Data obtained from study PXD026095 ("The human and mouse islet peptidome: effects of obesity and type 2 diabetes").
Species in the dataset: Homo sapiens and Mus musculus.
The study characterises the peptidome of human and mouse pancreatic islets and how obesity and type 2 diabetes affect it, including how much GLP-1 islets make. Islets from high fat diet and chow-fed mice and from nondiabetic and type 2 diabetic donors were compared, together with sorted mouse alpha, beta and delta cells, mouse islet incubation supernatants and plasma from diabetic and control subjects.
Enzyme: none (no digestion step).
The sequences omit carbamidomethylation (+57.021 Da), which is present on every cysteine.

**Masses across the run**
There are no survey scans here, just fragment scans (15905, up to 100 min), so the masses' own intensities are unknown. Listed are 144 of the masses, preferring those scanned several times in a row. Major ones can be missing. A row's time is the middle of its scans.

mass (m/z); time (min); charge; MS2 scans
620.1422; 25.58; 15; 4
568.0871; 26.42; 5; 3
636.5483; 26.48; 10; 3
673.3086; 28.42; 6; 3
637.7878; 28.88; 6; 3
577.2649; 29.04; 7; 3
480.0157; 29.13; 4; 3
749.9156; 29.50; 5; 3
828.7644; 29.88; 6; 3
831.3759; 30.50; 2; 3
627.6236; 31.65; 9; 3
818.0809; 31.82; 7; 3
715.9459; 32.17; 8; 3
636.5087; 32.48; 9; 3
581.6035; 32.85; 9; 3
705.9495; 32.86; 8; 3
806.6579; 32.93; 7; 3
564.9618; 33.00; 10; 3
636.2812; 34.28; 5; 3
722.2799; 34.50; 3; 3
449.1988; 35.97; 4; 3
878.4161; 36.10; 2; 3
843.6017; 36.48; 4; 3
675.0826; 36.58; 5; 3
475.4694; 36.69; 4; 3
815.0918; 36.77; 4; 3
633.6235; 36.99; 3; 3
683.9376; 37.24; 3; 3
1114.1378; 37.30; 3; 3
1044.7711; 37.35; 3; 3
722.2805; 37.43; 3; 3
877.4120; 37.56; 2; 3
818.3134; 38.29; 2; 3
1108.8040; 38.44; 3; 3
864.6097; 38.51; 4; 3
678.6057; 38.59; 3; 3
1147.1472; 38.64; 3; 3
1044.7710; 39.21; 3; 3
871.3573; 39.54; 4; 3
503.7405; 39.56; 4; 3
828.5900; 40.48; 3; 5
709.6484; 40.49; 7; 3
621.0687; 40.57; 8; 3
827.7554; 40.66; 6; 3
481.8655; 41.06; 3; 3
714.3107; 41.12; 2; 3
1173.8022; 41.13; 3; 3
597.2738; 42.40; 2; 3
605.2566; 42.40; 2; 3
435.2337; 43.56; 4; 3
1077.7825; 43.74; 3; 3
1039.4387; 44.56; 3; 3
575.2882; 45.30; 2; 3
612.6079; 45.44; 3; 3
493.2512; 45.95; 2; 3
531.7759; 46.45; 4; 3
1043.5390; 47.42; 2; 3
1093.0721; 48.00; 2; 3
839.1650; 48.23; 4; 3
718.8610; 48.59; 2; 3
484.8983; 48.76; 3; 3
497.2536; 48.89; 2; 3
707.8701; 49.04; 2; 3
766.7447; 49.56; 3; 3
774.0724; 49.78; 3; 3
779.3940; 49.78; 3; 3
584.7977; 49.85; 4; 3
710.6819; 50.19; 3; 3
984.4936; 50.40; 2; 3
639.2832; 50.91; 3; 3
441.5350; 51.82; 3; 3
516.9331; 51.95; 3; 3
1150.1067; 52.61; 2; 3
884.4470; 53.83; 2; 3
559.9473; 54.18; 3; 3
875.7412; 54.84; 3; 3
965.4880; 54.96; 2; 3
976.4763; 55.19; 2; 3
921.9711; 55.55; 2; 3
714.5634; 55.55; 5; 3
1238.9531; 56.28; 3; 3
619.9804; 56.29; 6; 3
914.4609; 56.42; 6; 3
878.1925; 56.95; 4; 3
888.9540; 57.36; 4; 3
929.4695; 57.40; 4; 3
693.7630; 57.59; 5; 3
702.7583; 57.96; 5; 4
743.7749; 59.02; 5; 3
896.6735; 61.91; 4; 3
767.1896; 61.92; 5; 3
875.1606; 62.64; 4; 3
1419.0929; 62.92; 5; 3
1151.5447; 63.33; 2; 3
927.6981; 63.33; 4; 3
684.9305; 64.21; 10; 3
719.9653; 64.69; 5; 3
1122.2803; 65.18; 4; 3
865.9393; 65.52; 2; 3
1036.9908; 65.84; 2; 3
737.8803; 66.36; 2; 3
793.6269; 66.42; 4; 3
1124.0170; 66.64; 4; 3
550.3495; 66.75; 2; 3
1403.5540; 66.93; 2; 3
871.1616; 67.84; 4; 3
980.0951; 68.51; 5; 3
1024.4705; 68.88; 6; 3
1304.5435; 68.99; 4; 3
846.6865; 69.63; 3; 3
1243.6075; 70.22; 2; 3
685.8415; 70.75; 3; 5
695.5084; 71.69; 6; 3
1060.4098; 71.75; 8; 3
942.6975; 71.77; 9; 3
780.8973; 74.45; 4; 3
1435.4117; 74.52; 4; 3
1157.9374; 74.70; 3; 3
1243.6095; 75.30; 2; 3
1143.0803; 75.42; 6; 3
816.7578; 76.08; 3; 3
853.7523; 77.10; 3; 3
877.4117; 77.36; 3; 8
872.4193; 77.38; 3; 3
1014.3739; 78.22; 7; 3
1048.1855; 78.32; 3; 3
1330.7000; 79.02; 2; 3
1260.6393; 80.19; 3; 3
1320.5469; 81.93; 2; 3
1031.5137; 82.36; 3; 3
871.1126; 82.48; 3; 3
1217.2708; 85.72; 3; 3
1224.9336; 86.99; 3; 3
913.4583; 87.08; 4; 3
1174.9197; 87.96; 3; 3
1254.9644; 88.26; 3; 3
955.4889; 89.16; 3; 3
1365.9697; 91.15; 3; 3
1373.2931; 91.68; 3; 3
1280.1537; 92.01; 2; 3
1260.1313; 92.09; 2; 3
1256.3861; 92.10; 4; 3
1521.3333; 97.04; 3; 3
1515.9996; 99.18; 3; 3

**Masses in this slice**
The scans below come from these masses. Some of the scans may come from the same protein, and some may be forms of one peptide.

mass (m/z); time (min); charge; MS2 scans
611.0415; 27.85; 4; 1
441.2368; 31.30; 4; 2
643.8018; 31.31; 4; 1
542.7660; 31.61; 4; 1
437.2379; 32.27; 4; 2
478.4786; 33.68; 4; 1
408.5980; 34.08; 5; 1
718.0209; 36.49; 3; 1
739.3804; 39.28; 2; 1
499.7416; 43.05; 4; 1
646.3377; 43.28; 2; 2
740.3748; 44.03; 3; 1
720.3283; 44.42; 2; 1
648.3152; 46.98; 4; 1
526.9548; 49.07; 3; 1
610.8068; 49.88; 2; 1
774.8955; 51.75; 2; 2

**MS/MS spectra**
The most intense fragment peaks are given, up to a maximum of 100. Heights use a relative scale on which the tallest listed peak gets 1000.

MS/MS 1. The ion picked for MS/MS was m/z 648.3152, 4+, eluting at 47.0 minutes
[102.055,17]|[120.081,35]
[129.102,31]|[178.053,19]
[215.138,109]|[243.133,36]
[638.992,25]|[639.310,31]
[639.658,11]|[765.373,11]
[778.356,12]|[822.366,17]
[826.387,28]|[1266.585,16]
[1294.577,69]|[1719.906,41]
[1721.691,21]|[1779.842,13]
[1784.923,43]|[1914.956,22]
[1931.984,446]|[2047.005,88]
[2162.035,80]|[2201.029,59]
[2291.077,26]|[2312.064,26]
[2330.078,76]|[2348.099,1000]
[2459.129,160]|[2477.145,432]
Marked peaks:
1719.906	y14
1931.984	y16
2047.005	y17
2162.035	y18
2291.077	y19
2348.099	y20
2477.145	y21
826.387	y21^3
243.133	b2
1914.956	y16-17
2330.078	y20-18
2459.129	y21-18
778.356	b14-18^2
215.138	a2
102.055	imm(E)
120.081	imm(F)
Sequence: LEGEDDPDRSMKLSFRTRAYGF
Assignment confidence: probable
From: Chromogranin-A (Chga, P26339, Mus musculus)

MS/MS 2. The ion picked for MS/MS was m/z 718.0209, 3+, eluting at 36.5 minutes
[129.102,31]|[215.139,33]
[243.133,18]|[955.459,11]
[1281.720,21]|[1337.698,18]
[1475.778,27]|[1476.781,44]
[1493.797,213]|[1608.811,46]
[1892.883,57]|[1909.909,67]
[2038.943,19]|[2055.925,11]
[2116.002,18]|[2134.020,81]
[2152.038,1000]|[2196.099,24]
Against scan 1, the neutral mass is about 438.19 Da lighter. Shared peaks include that scan's b2. Shifted by that mass: that scan's y14 to 1281.720 (y10 here), y16 to 1493.797 (y12 here), y17 to 1608.811 (y13 here), y20 to 1909.909 (y16 here), y21 to 2038.943 (y17 here).
Marked peaks:
1281.720	y10
1493.797	y12
1608.811	y13
1909.909	y16
955.459	y16^2
2038.943	y17
243.133	b2
1475.778	y12-18
1476.781	y12-17
1892.883	y16-17
215.139	a2
2152.038	parent
Sequence: LEGEDDPDRSMKLSFRTR
Assignment confidence: probable
From: Chromogranin-A (Chga, P26339, Mus musculus)

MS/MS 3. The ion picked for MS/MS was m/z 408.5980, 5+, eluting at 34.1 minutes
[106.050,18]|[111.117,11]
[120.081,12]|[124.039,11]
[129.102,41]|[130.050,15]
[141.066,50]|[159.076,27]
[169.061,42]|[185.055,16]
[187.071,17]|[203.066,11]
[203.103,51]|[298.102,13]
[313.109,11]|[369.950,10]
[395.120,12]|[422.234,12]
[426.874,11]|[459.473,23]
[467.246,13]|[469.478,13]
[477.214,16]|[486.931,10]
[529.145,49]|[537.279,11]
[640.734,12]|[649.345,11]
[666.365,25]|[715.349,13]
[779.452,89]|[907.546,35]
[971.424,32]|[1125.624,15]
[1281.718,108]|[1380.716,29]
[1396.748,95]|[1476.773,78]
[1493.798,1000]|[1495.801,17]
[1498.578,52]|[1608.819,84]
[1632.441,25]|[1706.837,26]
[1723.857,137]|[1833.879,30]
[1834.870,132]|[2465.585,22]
Compared with scan 2, this peptide measures about 113.09 Da lighter. Recurring here: scan 2's y10, y12 and y13.
Marked peaks:
666.365	y5
779.452	y6
907.546	y7
1125.624	y9
1281.718	y10
1396.748	y11
1493.798	y12
1608.819	y13
1723.857	y14
187.071	b2
649.345	y5-17
1476.773	y12-17
1706.837	y14-17
1834.870	y15-18
169.061	b2-18
298.102	b3-18
159.076	a2
715.349	internal PDRSMK
120.081	imm(F)
Sequence: EGEDDPDRSMKLSFRTR
Assignment confidence: confident
From: Chromogranin-A (Chga, P26339, Mus musculus)

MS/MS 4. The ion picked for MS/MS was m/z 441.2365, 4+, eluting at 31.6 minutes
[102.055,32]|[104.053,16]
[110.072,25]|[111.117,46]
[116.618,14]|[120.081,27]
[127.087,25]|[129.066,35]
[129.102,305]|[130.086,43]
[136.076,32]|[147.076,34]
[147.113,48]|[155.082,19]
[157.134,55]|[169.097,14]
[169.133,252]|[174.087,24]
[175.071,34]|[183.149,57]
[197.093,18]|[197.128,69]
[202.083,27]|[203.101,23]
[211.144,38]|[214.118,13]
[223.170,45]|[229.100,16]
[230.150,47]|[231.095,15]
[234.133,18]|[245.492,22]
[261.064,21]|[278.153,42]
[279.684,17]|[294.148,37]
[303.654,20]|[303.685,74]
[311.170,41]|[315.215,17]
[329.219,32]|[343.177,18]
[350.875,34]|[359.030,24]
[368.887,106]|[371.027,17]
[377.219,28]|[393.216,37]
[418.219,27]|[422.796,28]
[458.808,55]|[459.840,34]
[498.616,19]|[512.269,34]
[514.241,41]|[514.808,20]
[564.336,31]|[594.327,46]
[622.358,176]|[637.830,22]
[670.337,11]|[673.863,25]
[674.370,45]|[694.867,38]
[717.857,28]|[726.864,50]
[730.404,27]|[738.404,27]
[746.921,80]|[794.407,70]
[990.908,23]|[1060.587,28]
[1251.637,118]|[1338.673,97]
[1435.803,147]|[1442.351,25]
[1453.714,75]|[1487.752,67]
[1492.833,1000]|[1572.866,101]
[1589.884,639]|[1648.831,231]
Marked peaks:
147.113	y1
294.148	y2
393.216	y3
622.358	y5
794.407	y7
1251.637	y11
1338.673	y12
726.864	y13^2
1648.831	y15
211.144	b2
129.102	y1-18
130.086	y1-17
230.150	y2-64
329.219	y3-64
730.404	y7-64
694.867	y13-64^2
717.857	y13-18^2
183.149	a2
104.053	imm(M)
Sequence: LPVNSPMTKGDTKVM(+15.99)K
Assignment confidence: confident
From: Chromogranin-A (Chga, P26339, Mus musculus)

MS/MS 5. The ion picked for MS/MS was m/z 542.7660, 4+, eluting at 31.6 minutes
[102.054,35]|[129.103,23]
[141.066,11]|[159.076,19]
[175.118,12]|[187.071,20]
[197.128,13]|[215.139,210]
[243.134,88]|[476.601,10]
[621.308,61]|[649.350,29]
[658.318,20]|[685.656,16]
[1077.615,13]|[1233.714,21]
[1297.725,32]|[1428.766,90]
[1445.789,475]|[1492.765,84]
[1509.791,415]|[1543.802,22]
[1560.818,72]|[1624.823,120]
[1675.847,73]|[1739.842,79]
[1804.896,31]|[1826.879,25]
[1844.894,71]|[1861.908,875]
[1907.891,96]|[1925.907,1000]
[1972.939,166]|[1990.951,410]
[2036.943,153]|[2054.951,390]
Against scan 2, the neutral mass is about 15.99 Da heavier. The peaks in common include that scan's b2. Moved by the same mass: scan 2's y12 to 1509.791, y13 to 1624.823, y16 to 1925.907, y17 to 2054.951.
Marked peaks:
175.118	y1
1509.791	y12
1624.823	y13
1739.842	y14
1925.907	y16
2054.951	y17
685.656	y17^3
243.134	b2
1077.615	y9-64
1233.714	y10-64
1445.789	y12-64
1492.765	y12-17
1560.818	y13-64
1675.847	y14-64
1804.896	y15-64
1861.908	y16-64
1907.891	y16-18
1990.951	y17-64
2036.943	y17-18
215.139	a2
159.076	internal EG-28
187.071	internal EG
102.054	imm(E)
Sequence: LEGEDDPDRSM(+15.99)KLSFRTR
Assignment confidence: probable
From: Chromogranin-A (Chga, P26339, Mus musculus)

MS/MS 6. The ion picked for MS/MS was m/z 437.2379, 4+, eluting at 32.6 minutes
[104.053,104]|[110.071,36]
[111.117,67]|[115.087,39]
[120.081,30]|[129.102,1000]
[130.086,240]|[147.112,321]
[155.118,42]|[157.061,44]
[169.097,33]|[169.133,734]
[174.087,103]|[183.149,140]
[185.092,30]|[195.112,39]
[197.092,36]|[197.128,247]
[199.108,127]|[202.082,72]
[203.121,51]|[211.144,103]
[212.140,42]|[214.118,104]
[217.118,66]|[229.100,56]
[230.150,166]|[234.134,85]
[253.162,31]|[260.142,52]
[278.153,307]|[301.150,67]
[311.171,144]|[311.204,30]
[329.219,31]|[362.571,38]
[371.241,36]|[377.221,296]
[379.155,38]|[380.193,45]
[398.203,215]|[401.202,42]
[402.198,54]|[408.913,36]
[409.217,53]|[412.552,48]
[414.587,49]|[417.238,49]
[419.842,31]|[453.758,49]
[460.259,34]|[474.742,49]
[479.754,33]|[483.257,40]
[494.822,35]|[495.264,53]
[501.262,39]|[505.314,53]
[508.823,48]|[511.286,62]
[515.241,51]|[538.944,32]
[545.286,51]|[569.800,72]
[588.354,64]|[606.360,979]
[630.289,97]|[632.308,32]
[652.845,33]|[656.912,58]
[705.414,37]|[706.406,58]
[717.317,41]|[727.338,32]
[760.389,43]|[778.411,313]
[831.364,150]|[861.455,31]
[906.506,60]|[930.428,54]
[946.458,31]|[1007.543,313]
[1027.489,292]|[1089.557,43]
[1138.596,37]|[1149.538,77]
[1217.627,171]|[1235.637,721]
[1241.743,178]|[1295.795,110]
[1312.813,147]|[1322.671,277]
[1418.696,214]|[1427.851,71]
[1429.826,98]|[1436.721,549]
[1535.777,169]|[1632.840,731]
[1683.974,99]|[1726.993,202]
Compared with scan 4, the neutral mass is about 15.99 Da lighter. The peaks in common include scan 4's b2 and y1. Shifted by that mass: that scan's y2 to 278.153, y3 to 377.221, y5 to 606.360, y7 to 778.411, y11 to 1235.637.
Marked peaks:
147.112	y1
278.153	y2
377.221	y3
505.314	y4
253.162	y4^2
606.360	y5
778.411	y7
260.142	y7^3
906.506	y8
453.758	y8^2
1007.543	y9
1138.596	y10
569.800	y10^2
1235.637	y11
412.552	y11^3
1322.671	y12
1436.721	y13
1535.777	y14
1632.840	y15
211.144	b2
511.286	b5
129.102	y1-18
130.086	y1-17
588.354	y5-18
1217.627	y11-18
1418.696	y13-18
183.149	a2
169.133	internal PV-28
174.087	internal NS-28
185.092	internal SP
197.128	internal PV
202.082	internal NS
212.140	internal TK-18
214.118	internal VN
229.100	internal PM
230.150	internal TK
301.150	internal VNS
311.171	internal PVN
311.204	internal TKV-18
329.219	internal TKV
398.203	internal PVNS
402.198	internal TKGD
460.259	internal TKVM
630.289	internal PMTKGD
104.053	imm(M)
Sequence: LPVNSPMTKGDTKVMK
Assignment confidence: confident
From: Chromogranin-A (Chga, P26339, Mus musculus)

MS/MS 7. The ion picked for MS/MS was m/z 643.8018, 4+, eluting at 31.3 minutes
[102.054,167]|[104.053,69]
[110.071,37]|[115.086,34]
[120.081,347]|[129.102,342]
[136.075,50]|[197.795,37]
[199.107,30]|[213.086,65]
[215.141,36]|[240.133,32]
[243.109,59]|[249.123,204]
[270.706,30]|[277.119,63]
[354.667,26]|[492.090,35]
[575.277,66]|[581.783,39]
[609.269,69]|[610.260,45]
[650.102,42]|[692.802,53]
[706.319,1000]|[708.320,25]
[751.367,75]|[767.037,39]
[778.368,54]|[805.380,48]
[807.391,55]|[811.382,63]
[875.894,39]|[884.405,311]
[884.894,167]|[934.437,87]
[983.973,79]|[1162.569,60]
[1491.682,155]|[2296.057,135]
Marked peaks:
609.269	y5
706.319	y6
805.380	y7
934.437	y8
778.368	y14^2
983.973	y18^2
2296.057	y21
277.119	b2
884.405	b16^2
875.894	b16-17^2
249.123	a2
213.086	internal PD
243.109	internal NQ
102.054	imm(E)
104.053	imm(M)
110.071	imm(H)
120.081	imm(F)
Sequence: FENQSPDAKHRDAAAEVPSRDTM
Assignment confidence: probable
From: Chromogranin-A (Chga, P26339, Mus musculus)

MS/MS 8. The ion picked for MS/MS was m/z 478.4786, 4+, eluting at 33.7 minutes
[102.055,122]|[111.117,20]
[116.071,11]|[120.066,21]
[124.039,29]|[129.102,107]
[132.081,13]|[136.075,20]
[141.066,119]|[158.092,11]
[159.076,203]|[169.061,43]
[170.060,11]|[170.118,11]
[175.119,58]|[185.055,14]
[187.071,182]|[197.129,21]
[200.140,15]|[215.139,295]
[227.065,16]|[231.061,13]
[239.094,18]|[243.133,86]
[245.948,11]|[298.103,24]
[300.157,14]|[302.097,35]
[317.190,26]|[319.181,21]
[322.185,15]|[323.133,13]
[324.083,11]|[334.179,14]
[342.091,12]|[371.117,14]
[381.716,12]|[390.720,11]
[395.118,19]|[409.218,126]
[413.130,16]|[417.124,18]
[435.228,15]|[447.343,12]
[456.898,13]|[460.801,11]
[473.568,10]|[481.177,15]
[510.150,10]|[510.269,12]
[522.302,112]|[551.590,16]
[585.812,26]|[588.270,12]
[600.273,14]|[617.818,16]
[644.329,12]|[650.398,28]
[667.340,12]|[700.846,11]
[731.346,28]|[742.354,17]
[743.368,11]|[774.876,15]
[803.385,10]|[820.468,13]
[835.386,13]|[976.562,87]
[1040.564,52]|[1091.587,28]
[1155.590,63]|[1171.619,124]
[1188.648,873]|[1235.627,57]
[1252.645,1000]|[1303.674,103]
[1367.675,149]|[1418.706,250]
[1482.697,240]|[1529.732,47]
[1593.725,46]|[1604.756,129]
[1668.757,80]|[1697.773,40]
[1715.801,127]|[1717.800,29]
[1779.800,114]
Relative to scan 5, the neutral mass is about 257.15 Da lighter. The peaks in common include scan 5's b2 and y1. Shifted by that mass: scan 5's y12 to 1252.645 (y10 here), y13 to 1367.675 (y11 here), y14 to 1482.697 (y12 here), y16 to 1668.757 (y14 here).
Marked peaks:
175.119	y1
322.185	y2
409.218	y3
522.302	y4
650.398	y5
1040.564	y8
1155.590	y9
1252.645	y10
1367.675	y11
1482.697	y12
1668.757	y14
243.133	b2
300.157	b3
158.092	y1-17
317.190	y5-17^2
820.468	y7-64
976.562	y8-64
1091.587	y9-64
1188.648	y10-64
1235.627	y10-17
617.818	y10-18^2
1303.674	y11-64
1418.706	y12-64
1593.725	y13-18
1604.756	y14-64
1779.800	y15-18
215.139	a2
159.076	internal EG-28
169.061	internal EG-18
187.071	internal EG
231.061	internal DD
302.097	internal GED
417.124	internal GEDD
731.346	internal PDRSM(+15.99)K
102.055	imm(E)
Sequence: LEGEDDPDRSM(+15.99)KLSFR
Assignment confidence: confident
From: Chromogranin-A (Chga, P26339, Mus musculus)

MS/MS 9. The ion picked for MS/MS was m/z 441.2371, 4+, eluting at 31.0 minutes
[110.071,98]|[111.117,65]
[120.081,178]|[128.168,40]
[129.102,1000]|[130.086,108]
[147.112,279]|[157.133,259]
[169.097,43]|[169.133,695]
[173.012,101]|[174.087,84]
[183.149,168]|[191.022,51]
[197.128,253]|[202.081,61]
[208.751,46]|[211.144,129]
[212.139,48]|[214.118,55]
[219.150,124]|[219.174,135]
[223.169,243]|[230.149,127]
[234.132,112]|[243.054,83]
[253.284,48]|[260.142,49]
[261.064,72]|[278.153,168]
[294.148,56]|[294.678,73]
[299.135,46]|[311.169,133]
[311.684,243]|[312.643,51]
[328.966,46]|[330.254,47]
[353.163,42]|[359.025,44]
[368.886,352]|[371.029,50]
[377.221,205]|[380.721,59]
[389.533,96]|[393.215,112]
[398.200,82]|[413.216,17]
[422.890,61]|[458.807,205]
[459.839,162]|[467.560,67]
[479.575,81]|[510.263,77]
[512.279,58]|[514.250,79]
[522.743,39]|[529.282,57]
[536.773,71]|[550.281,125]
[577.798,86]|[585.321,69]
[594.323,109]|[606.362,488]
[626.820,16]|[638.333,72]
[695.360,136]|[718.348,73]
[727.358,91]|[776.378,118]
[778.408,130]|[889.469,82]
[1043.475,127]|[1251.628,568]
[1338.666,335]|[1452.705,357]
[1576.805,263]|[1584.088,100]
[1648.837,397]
Same precursor as scan 4. A modification may sit on another residue here, which would move the fragments between the two sites. The peaks in common include that scan's b2, y1, y11, y12 and y15.
Marked peaks:
147.112	y1
278.153	y2
377.221	y3
606.362	y5
778.408	y7
260.142	y7^3
577.798	y10^2
1251.628	y11
1338.666	y12
1452.705	y13
1648.837	y15
550.281	y15^3
211.144	b2
129.102	y1-18
130.086	y1-17
294.678	y5-18^2
889.469	y8-17
718.348	y13-17^2
183.149	a2
299.135	internal NSP
311.169	internal PVN
398.200	internal PVNS
Sequence: LPVNSPM(+15.99)TKGDTKVMK
Assignment confidence: confident
From: Chromogranin-A (Chga, P26339, Mus musculus)

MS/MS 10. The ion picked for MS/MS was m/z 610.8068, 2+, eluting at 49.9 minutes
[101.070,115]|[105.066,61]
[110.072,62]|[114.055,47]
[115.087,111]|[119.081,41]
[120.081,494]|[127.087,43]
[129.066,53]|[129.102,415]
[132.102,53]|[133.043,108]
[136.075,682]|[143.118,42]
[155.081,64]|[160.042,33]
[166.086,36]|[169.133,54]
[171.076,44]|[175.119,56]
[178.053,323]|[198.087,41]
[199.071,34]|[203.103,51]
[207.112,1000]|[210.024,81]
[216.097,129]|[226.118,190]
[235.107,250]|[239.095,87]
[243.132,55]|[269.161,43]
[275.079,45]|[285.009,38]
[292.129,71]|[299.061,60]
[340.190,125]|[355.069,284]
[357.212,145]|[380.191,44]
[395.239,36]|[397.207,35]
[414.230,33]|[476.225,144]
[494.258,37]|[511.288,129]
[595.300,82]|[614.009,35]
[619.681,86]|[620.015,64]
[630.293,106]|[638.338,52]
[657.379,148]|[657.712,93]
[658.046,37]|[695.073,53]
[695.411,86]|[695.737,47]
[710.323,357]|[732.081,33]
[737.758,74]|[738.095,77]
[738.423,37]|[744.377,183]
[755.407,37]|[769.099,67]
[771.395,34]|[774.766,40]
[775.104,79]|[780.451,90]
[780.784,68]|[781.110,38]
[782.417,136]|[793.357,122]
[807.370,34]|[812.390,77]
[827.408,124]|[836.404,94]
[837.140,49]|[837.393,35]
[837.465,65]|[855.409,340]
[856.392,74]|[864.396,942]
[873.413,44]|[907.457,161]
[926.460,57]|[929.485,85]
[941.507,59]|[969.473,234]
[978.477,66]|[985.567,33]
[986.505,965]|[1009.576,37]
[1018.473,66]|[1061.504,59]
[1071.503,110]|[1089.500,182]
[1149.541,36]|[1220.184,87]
Marked peaks:
132.102	y1
357.212	y3
414.230	y4
511.288	y5
782.417	y7
929.485	y8
986.505	y9
235.107	b2
292.129	b3
595.300	b5
710.323	b6
807.370	b7
864.396	b8
1089.500	b10
243.132	y2-17
340.190	y3-17
397.207	y4-17
494.258	y5-17
969.473	y9-17
1071.503	b10-18
207.112	a2
836.404	a8
127.087	internal PG-28
155.081	internal PG
226.118	internal PQ
380.191	internal PGPQ
476.225	internal GFRD
101.070	imm(Q)
120.081	imm(F)
136.075	imm(Y)
Sequence: AYGFRDPGPQL
Assignment confidence: confident
From: Chromogranin-A (Chga, P26339, Mus musculus)

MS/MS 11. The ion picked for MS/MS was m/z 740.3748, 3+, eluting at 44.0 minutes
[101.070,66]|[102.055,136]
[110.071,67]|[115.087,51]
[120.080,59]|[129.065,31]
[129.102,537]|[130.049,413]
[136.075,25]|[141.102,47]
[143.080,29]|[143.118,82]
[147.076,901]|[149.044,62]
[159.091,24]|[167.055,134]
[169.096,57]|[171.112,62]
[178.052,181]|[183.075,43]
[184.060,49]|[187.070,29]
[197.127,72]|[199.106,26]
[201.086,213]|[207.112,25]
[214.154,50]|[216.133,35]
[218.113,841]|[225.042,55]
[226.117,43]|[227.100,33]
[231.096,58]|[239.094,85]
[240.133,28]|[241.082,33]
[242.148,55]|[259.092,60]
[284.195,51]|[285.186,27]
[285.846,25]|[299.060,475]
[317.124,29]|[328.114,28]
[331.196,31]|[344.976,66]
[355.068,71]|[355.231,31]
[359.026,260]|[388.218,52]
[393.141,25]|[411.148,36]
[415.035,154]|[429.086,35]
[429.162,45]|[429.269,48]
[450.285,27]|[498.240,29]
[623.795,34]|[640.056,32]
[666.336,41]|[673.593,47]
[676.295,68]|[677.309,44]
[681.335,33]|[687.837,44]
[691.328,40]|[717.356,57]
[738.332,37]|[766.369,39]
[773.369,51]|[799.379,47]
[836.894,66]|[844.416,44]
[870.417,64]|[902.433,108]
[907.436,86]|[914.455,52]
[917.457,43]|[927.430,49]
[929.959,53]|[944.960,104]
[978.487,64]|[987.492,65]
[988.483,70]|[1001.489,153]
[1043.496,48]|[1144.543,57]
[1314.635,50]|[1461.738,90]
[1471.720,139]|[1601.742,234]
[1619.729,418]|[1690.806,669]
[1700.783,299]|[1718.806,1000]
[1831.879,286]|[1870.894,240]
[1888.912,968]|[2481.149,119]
Marked peaks:
147.076	y1
218.113	y2
331.196	y3
388.218	y4
259.092	b2
1619.729	b16
1718.806	b17
1831.879	b18
1888.912	b19
944.960	b19^2
129.065	y1-18
130.049	y1-17
201.086	y2-17
241.082	b2-18
328.114	b3-18
429.162	b4-18
1314.635	b13-17
1601.742	b16-18
1700.783	b17-18
907.436	b18-18^2
1870.894	b19-18
102.055	a1
231.096	a2
1690.806	a17
143.118	internal IG-28
171.112	internal IG
242.148	internal GIA
284.195	internal IGI
355.231	internal IGIA
101.070	imm(Q)
Sequence: EESTKTGNAGSRLACGVIGIAQ
Assignment confidence: probable
From: Superoxide dismutase [Cu-Zn] (Sod1, P08228, Mus musculus)

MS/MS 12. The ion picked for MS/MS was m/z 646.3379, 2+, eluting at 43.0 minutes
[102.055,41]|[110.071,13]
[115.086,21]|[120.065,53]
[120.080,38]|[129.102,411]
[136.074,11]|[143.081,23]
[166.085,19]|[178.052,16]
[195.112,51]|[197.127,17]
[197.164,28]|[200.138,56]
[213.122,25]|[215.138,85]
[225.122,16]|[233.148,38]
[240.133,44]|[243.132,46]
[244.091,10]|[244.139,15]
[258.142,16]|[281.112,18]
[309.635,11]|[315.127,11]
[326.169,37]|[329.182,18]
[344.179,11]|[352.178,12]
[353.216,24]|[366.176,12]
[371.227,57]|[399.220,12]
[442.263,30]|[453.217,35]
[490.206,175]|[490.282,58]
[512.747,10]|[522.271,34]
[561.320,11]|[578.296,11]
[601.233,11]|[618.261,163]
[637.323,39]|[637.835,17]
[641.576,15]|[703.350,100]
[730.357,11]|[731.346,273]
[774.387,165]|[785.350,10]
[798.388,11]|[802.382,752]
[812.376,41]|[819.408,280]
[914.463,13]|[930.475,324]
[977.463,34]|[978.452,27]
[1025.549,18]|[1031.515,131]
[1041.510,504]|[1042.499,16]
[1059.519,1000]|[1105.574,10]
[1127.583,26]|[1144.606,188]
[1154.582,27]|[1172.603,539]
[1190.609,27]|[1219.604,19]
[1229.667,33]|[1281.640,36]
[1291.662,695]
Marked peaks:
120.065	y1
233.148	y2
490.282	y4
561.320	y5
244.139	b2
490.206	b4
618.261	b5
309.635	b5^2
731.346	b6
366.176	b6^2
802.382	b7
930.475	b8
1059.519	b9
1172.603	b10
102.055	y1-18
215.138	y2-18
344.179	y3-18
601.233	b5-17
785.350	b7-17
1041.510	b9-18
1042.499	b9-17
1154.582	b10-18
578.296	b10-17^2
703.350	a6
774.387	a7
1144.606	a10
637.323	parent-18^2
1291.662	parent
200.138	internal AK
225.122	internal EL-18
240.133	internal KE-18
243.132	internal EL
244.091	internal DQ
258.142	internal KE
329.182	internal AKE
353.216	internal KEL-18
371.227	internal KEL
442.263	internal LAKE
Sequence: SRMDQLAKELT
Assignment confidence: confident
From: Chromogranin-A (Chga, P26339, Mus musculus)

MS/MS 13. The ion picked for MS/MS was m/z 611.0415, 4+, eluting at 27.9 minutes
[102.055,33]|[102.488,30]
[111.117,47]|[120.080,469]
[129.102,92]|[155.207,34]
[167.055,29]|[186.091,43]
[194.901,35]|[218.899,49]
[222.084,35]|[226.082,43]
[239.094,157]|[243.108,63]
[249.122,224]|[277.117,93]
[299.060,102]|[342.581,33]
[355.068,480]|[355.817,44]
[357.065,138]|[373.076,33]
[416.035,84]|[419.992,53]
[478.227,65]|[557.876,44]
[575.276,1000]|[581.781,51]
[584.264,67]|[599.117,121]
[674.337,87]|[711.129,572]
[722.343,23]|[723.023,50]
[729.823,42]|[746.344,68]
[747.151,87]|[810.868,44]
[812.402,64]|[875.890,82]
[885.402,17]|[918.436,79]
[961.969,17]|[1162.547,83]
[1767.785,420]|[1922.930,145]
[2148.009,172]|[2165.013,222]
Compared with scan 7, the neutral mass is about 131.04 Da lighter. Shared peaks include scan 7's b2. Shifted by that mass, divided by the ion's charge: that scan's y5 to 478.227 (y4 here), y6 to 575.276 (y5 here), y7 to 674.337 (y6 here), y18^2 to 918.436 (y17^2 here), y21 to 2165.013 (y20 here).
Marked peaks:
478.227	y4
575.276	y5
674.337	y6
812.402	y15^2
918.436	y17^2
1922.930	y18
961.969	y18^2
2165.013	y20
722.343	y20^3
277.117	b2
1767.785	b16
102.055	y1-18
2148.009	y20-17
810.868	b15-18^2
875.890	b16-17^2
249.122	a2
243.108	internal NQ
120.080	imm(F)
Sequence: FENQSPDAKHRDAAAEVPSRDT
Assignment confidence: probable
From: Chromogranin-A (Chga, P26339, Mus musculus)

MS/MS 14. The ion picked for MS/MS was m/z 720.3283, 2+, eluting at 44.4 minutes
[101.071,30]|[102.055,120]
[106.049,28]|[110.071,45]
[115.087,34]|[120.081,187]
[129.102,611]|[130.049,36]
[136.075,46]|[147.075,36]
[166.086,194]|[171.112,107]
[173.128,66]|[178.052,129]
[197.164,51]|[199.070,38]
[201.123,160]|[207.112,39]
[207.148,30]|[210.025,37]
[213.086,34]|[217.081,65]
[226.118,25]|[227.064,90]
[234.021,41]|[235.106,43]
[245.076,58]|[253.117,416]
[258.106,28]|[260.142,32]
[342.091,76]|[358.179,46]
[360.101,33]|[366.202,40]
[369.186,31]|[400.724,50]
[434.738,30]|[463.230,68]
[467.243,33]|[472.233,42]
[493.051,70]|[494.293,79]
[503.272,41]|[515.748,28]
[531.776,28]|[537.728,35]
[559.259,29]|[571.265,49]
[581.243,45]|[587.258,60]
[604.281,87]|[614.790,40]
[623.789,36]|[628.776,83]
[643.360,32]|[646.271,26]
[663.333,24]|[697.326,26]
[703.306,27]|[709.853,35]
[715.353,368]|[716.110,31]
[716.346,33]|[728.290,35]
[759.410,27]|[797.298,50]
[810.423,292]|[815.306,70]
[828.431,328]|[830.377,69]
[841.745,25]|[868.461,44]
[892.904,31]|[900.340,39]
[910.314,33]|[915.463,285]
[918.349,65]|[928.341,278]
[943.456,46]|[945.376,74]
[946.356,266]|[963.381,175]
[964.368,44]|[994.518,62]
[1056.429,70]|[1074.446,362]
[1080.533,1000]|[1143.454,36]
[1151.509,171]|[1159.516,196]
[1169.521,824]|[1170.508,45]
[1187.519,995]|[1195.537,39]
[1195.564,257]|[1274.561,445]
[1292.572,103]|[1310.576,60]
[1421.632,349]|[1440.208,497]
Marked peaks:
166.086	y1
253.117	y2
366.202	y3
494.293	y4
868.461	y7
434.738	y7^2
1080.533	y9
1195.564	y10
1310.576	y11
245.076	b2
360.101	b3
728.290	b6
815.306	b7
946.356	b8
1074.446	b9
537.728	b9^2
1187.519	b10
1274.561	b11
235.106	y2-18
531.776	y9-18^2
1292.572	y11-18
227.064	b2-18
342.091	b3-18
797.298	b7-18
928.341	b8-18
1056.429	b9-18
1169.521	b10-18
1170.508	b10-17
628.776	b11-18^2
102.055	a1
217.081	a2
173.128	internal LS-28
201.123	internal LS
213.086	internal DP
260.142	internal MK
369.186	internal PDR
503.272	internal RSMK
587.258	internal PDRSM
715.353	internal PDRSMK
120.081	imm(F)
Sequence: EDDPDRSMKLSF
Assignment confidence: confident
From: Chromogranin-A (Chga, P26339, Mus musculus)

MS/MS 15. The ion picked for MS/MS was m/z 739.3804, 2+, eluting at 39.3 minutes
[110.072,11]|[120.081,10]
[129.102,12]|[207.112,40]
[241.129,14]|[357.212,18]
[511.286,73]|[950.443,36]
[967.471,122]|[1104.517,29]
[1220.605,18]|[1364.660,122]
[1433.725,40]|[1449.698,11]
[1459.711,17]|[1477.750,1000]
Compared with scan 10, the neutral mass is about 257.15 Da heavier. Shared peaks include scan 10's y3 and y5. Moved by the same mass: scan 10's b6 to 967.471 (b8 here).
Marked peaks:
357.212	y3
511.286	y5
1220.605	y11
967.471	b8
241.129	b2-17
950.443	b8-17
1104.517	b10-17
1477.750	parent
120.081	imm(F)
Sequence: TRAYGFRDPGPQL
Assignment confidence: probable
From: Chromogranin-A (Chga, P26339, Mus musculus)

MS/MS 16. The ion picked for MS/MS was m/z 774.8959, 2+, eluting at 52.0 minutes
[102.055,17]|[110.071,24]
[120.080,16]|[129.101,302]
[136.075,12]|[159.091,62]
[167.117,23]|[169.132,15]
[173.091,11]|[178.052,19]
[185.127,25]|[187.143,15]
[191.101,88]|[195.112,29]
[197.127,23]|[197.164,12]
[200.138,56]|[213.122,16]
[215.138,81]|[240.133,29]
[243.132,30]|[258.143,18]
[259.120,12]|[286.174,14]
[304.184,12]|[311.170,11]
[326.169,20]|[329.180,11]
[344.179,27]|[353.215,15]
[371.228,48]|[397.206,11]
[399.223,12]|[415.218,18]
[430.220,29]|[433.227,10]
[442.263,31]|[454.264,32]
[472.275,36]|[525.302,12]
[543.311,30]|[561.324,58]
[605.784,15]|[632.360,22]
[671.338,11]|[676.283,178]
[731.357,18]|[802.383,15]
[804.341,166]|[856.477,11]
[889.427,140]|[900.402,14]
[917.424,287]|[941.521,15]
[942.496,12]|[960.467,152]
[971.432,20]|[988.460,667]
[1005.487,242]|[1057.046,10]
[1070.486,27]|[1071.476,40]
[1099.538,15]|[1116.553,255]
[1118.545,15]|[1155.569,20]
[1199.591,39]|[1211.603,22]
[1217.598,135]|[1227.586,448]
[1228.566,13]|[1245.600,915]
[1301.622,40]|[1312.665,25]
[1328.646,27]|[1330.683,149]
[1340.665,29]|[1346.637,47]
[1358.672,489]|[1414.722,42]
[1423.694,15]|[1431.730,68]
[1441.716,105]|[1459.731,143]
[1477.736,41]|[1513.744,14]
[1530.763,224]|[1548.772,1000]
Marked peaks:
191.101	y2
304.184	y3
433.227	y4
561.324	y5
632.360	y6
430.220	b3
676.283	b5
804.341	b6
917.424	b7
988.460	b8
1116.553	b9
1245.600	b10
1358.672	b11
1459.731	b12
173.091	y2-18
286.174	y3-18
415.218	y4-18
543.311	y5-18
856.477	y8-17
900.402	b7-17
971.432	b8-17
1099.538	b9-17
1227.586	b10-18
1228.566	b10-17
1340.665	b11-18
671.338	b11-17^2
1441.716	b12-18
889.427	a7
960.467	a8
1217.598	a10
1330.683	a11
1431.730	a12
1548.772	parent
185.127	internal LA
187.143	internal LT-28
197.127	internal LT-18
200.138	internal AK
215.138	internal LT
240.133	internal KE-18
243.132	internal EL
258.143	internal KE
311.170	internal AKE-18
326.169	internal ELT-18
329.180	internal AKE
344.179	internal ELT
353.215	internal KEL-18
371.228	internal KEL
442.263	internal LAKE
472.275	internal KELT
102.055	imm(E)
159.091	imm(W)
Sequence: WSRMDQLAKELTA
Assignment confidence: confident
From: Chromogranin-A (Chga, P26339, Mus musculus)

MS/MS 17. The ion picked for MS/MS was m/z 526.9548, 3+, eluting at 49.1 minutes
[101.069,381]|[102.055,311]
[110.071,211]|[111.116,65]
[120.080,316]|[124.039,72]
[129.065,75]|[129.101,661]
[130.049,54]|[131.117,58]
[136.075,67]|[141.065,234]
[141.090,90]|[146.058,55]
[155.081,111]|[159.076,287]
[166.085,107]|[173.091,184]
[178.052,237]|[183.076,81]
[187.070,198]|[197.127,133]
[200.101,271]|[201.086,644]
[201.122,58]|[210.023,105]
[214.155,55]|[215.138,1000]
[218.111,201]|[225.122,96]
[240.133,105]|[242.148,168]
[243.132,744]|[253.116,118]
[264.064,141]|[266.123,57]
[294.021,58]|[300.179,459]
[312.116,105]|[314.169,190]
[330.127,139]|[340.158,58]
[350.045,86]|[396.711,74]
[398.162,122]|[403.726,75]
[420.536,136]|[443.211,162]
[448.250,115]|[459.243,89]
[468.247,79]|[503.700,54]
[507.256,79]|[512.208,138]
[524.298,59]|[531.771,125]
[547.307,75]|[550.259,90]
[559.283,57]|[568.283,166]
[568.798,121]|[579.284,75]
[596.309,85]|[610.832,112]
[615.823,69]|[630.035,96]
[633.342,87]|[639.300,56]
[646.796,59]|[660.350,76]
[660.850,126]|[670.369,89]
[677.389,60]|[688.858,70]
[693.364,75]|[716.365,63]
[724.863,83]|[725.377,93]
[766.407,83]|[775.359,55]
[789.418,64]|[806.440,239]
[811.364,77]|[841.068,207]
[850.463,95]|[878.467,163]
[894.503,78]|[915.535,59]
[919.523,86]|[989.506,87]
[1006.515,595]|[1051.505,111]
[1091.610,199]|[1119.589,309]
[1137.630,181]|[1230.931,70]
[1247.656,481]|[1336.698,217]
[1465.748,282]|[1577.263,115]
Marked peaks:
218.111	y2
459.243	y4
596.309	y5
766.407	y7
894.503	y8
633.342	y11^2
1336.698	y12
1465.748	y13
243.132	b2
314.169	b3
443.211	b4
200.101	y2-18
201.086	y2-17
579.284	y5-17
1006.515	y9-17
1119.589	y10-17
1247.656	y11-18
660.350	y12-17^2
724.863	y13-17^2
225.122	b2-18
615.823	b11-18^2
215.138	a2
312.116	internal EAE-18
330.127	internal EAE
101.069	imm(Q)
102.055	imm(E)
110.071	imm(H)
Sequence: IEAELEKVAHQLQA
Assignment confidence: confident
From: Chromogranin-A (Chga, P26339, Mus musculus)

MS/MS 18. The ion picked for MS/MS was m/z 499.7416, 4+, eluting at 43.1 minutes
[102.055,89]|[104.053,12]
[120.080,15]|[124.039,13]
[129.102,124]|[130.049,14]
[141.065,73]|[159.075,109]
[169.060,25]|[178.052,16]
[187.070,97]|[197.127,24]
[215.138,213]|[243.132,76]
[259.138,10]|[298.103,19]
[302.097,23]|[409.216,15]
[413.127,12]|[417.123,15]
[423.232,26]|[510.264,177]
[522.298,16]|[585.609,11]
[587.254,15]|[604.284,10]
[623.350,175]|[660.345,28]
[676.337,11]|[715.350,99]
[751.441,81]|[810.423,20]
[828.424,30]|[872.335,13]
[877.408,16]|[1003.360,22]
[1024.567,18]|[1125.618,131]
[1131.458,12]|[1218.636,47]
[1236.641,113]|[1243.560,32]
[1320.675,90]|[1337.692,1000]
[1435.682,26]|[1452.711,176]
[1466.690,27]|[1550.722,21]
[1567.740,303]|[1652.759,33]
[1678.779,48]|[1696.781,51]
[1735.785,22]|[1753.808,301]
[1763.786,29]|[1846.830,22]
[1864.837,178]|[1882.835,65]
Against scan 2, this peptide measures about 156.10 Da lighter. Recurring here: scan 2's b2. Shifted by that mass, divided by the ion's charge: scan 2's y10 to 1125.618 (y9 here), y12 to 1337.692 (y11 here), y13 to 1452.711 (y12 here), y16 to 1753.808 (y15 here), y16^2 to 877.408 (y15^2 here).
Marked peaks:
423.232	y3
510.264	y4
623.350	y5
751.441	y6
1125.618	y9
1337.692	y11
1452.711	y12
1567.740	y13
1696.781	y14
1753.808	y15
877.408	y15^2
1882.835	y16
243.132	b2
102.055	y1-18
259.138	y2-17
1320.675	y11-17
660.345	y11-18^2
1435.682	y12-17
1550.722	y13-17
1678.779	y14-18
1735.785	y15-18
1864.837	y16-18
215.138	a2
159.075	internal EG-28
169.060	internal EG-18
187.070	internal EG
302.097	internal GED
417.123	internal GEDD
587.254	internal PDRSM
715.350	internal PDRSMK
104.053	imm(M)
120.080	imm(F)
Sequence: LEGEDDPDRSMKLSFRT
Assignment confidence: confident
From: Chromogranin-A (Chga, P26339, Mus musculus)

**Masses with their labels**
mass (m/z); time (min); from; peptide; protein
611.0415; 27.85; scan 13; FENQSPDAKHRDAAAEVPSRDT; Chga
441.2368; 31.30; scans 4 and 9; LPVNSPMTKGDTKVM(+15.99)K; Chga
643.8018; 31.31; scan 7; FENQSPDAKHRDAAAEVPSRDTM; Chga
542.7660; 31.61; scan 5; LEGEDDPDRSM(+15.99)KLSFRTR; Chga
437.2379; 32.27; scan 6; LPVNSPMTKGDTKVMK; Chga
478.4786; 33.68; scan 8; LEGEDDPDRSM(+15.99)KLSFR; Chga
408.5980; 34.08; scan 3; EGEDDPDRSMKLSFRTR; Chga
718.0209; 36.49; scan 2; LEGEDDPDRSMKLSFRTR; Chga
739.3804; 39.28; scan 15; TRAYGFRDPGPQL; Chga
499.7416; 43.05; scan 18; LEGEDDPDRSMKLSFRT; Chga
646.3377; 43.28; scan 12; SRMDQLAKELT; Chga
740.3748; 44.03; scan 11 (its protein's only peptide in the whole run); EESTKTGNAGSRLACGVIGIAQ; Sod1 (rests on one peptide)
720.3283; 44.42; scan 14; EDDPDRSMKLSF; Chga
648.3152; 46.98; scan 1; LEGEDDPDRSMKLSFRTRAYGF; Chga
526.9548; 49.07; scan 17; IEAELEKVAHQLQA; Chga
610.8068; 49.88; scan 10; AYGFRDPGPQL; Chga
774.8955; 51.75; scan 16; WSRMDQLAKELTA; Chga

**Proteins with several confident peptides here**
- Scans 1, 2, 3, 4, 5, 6, 7, 8, 9, 10, 12, 13, 14, 15, 16, 17 and 18: 14 peptides of Chromogranin-A (Chga, P26339, Mus musculus). These scans cover residues 19-34, 128-150, 358-370, 374-402 and 446-459 of its 463 residues.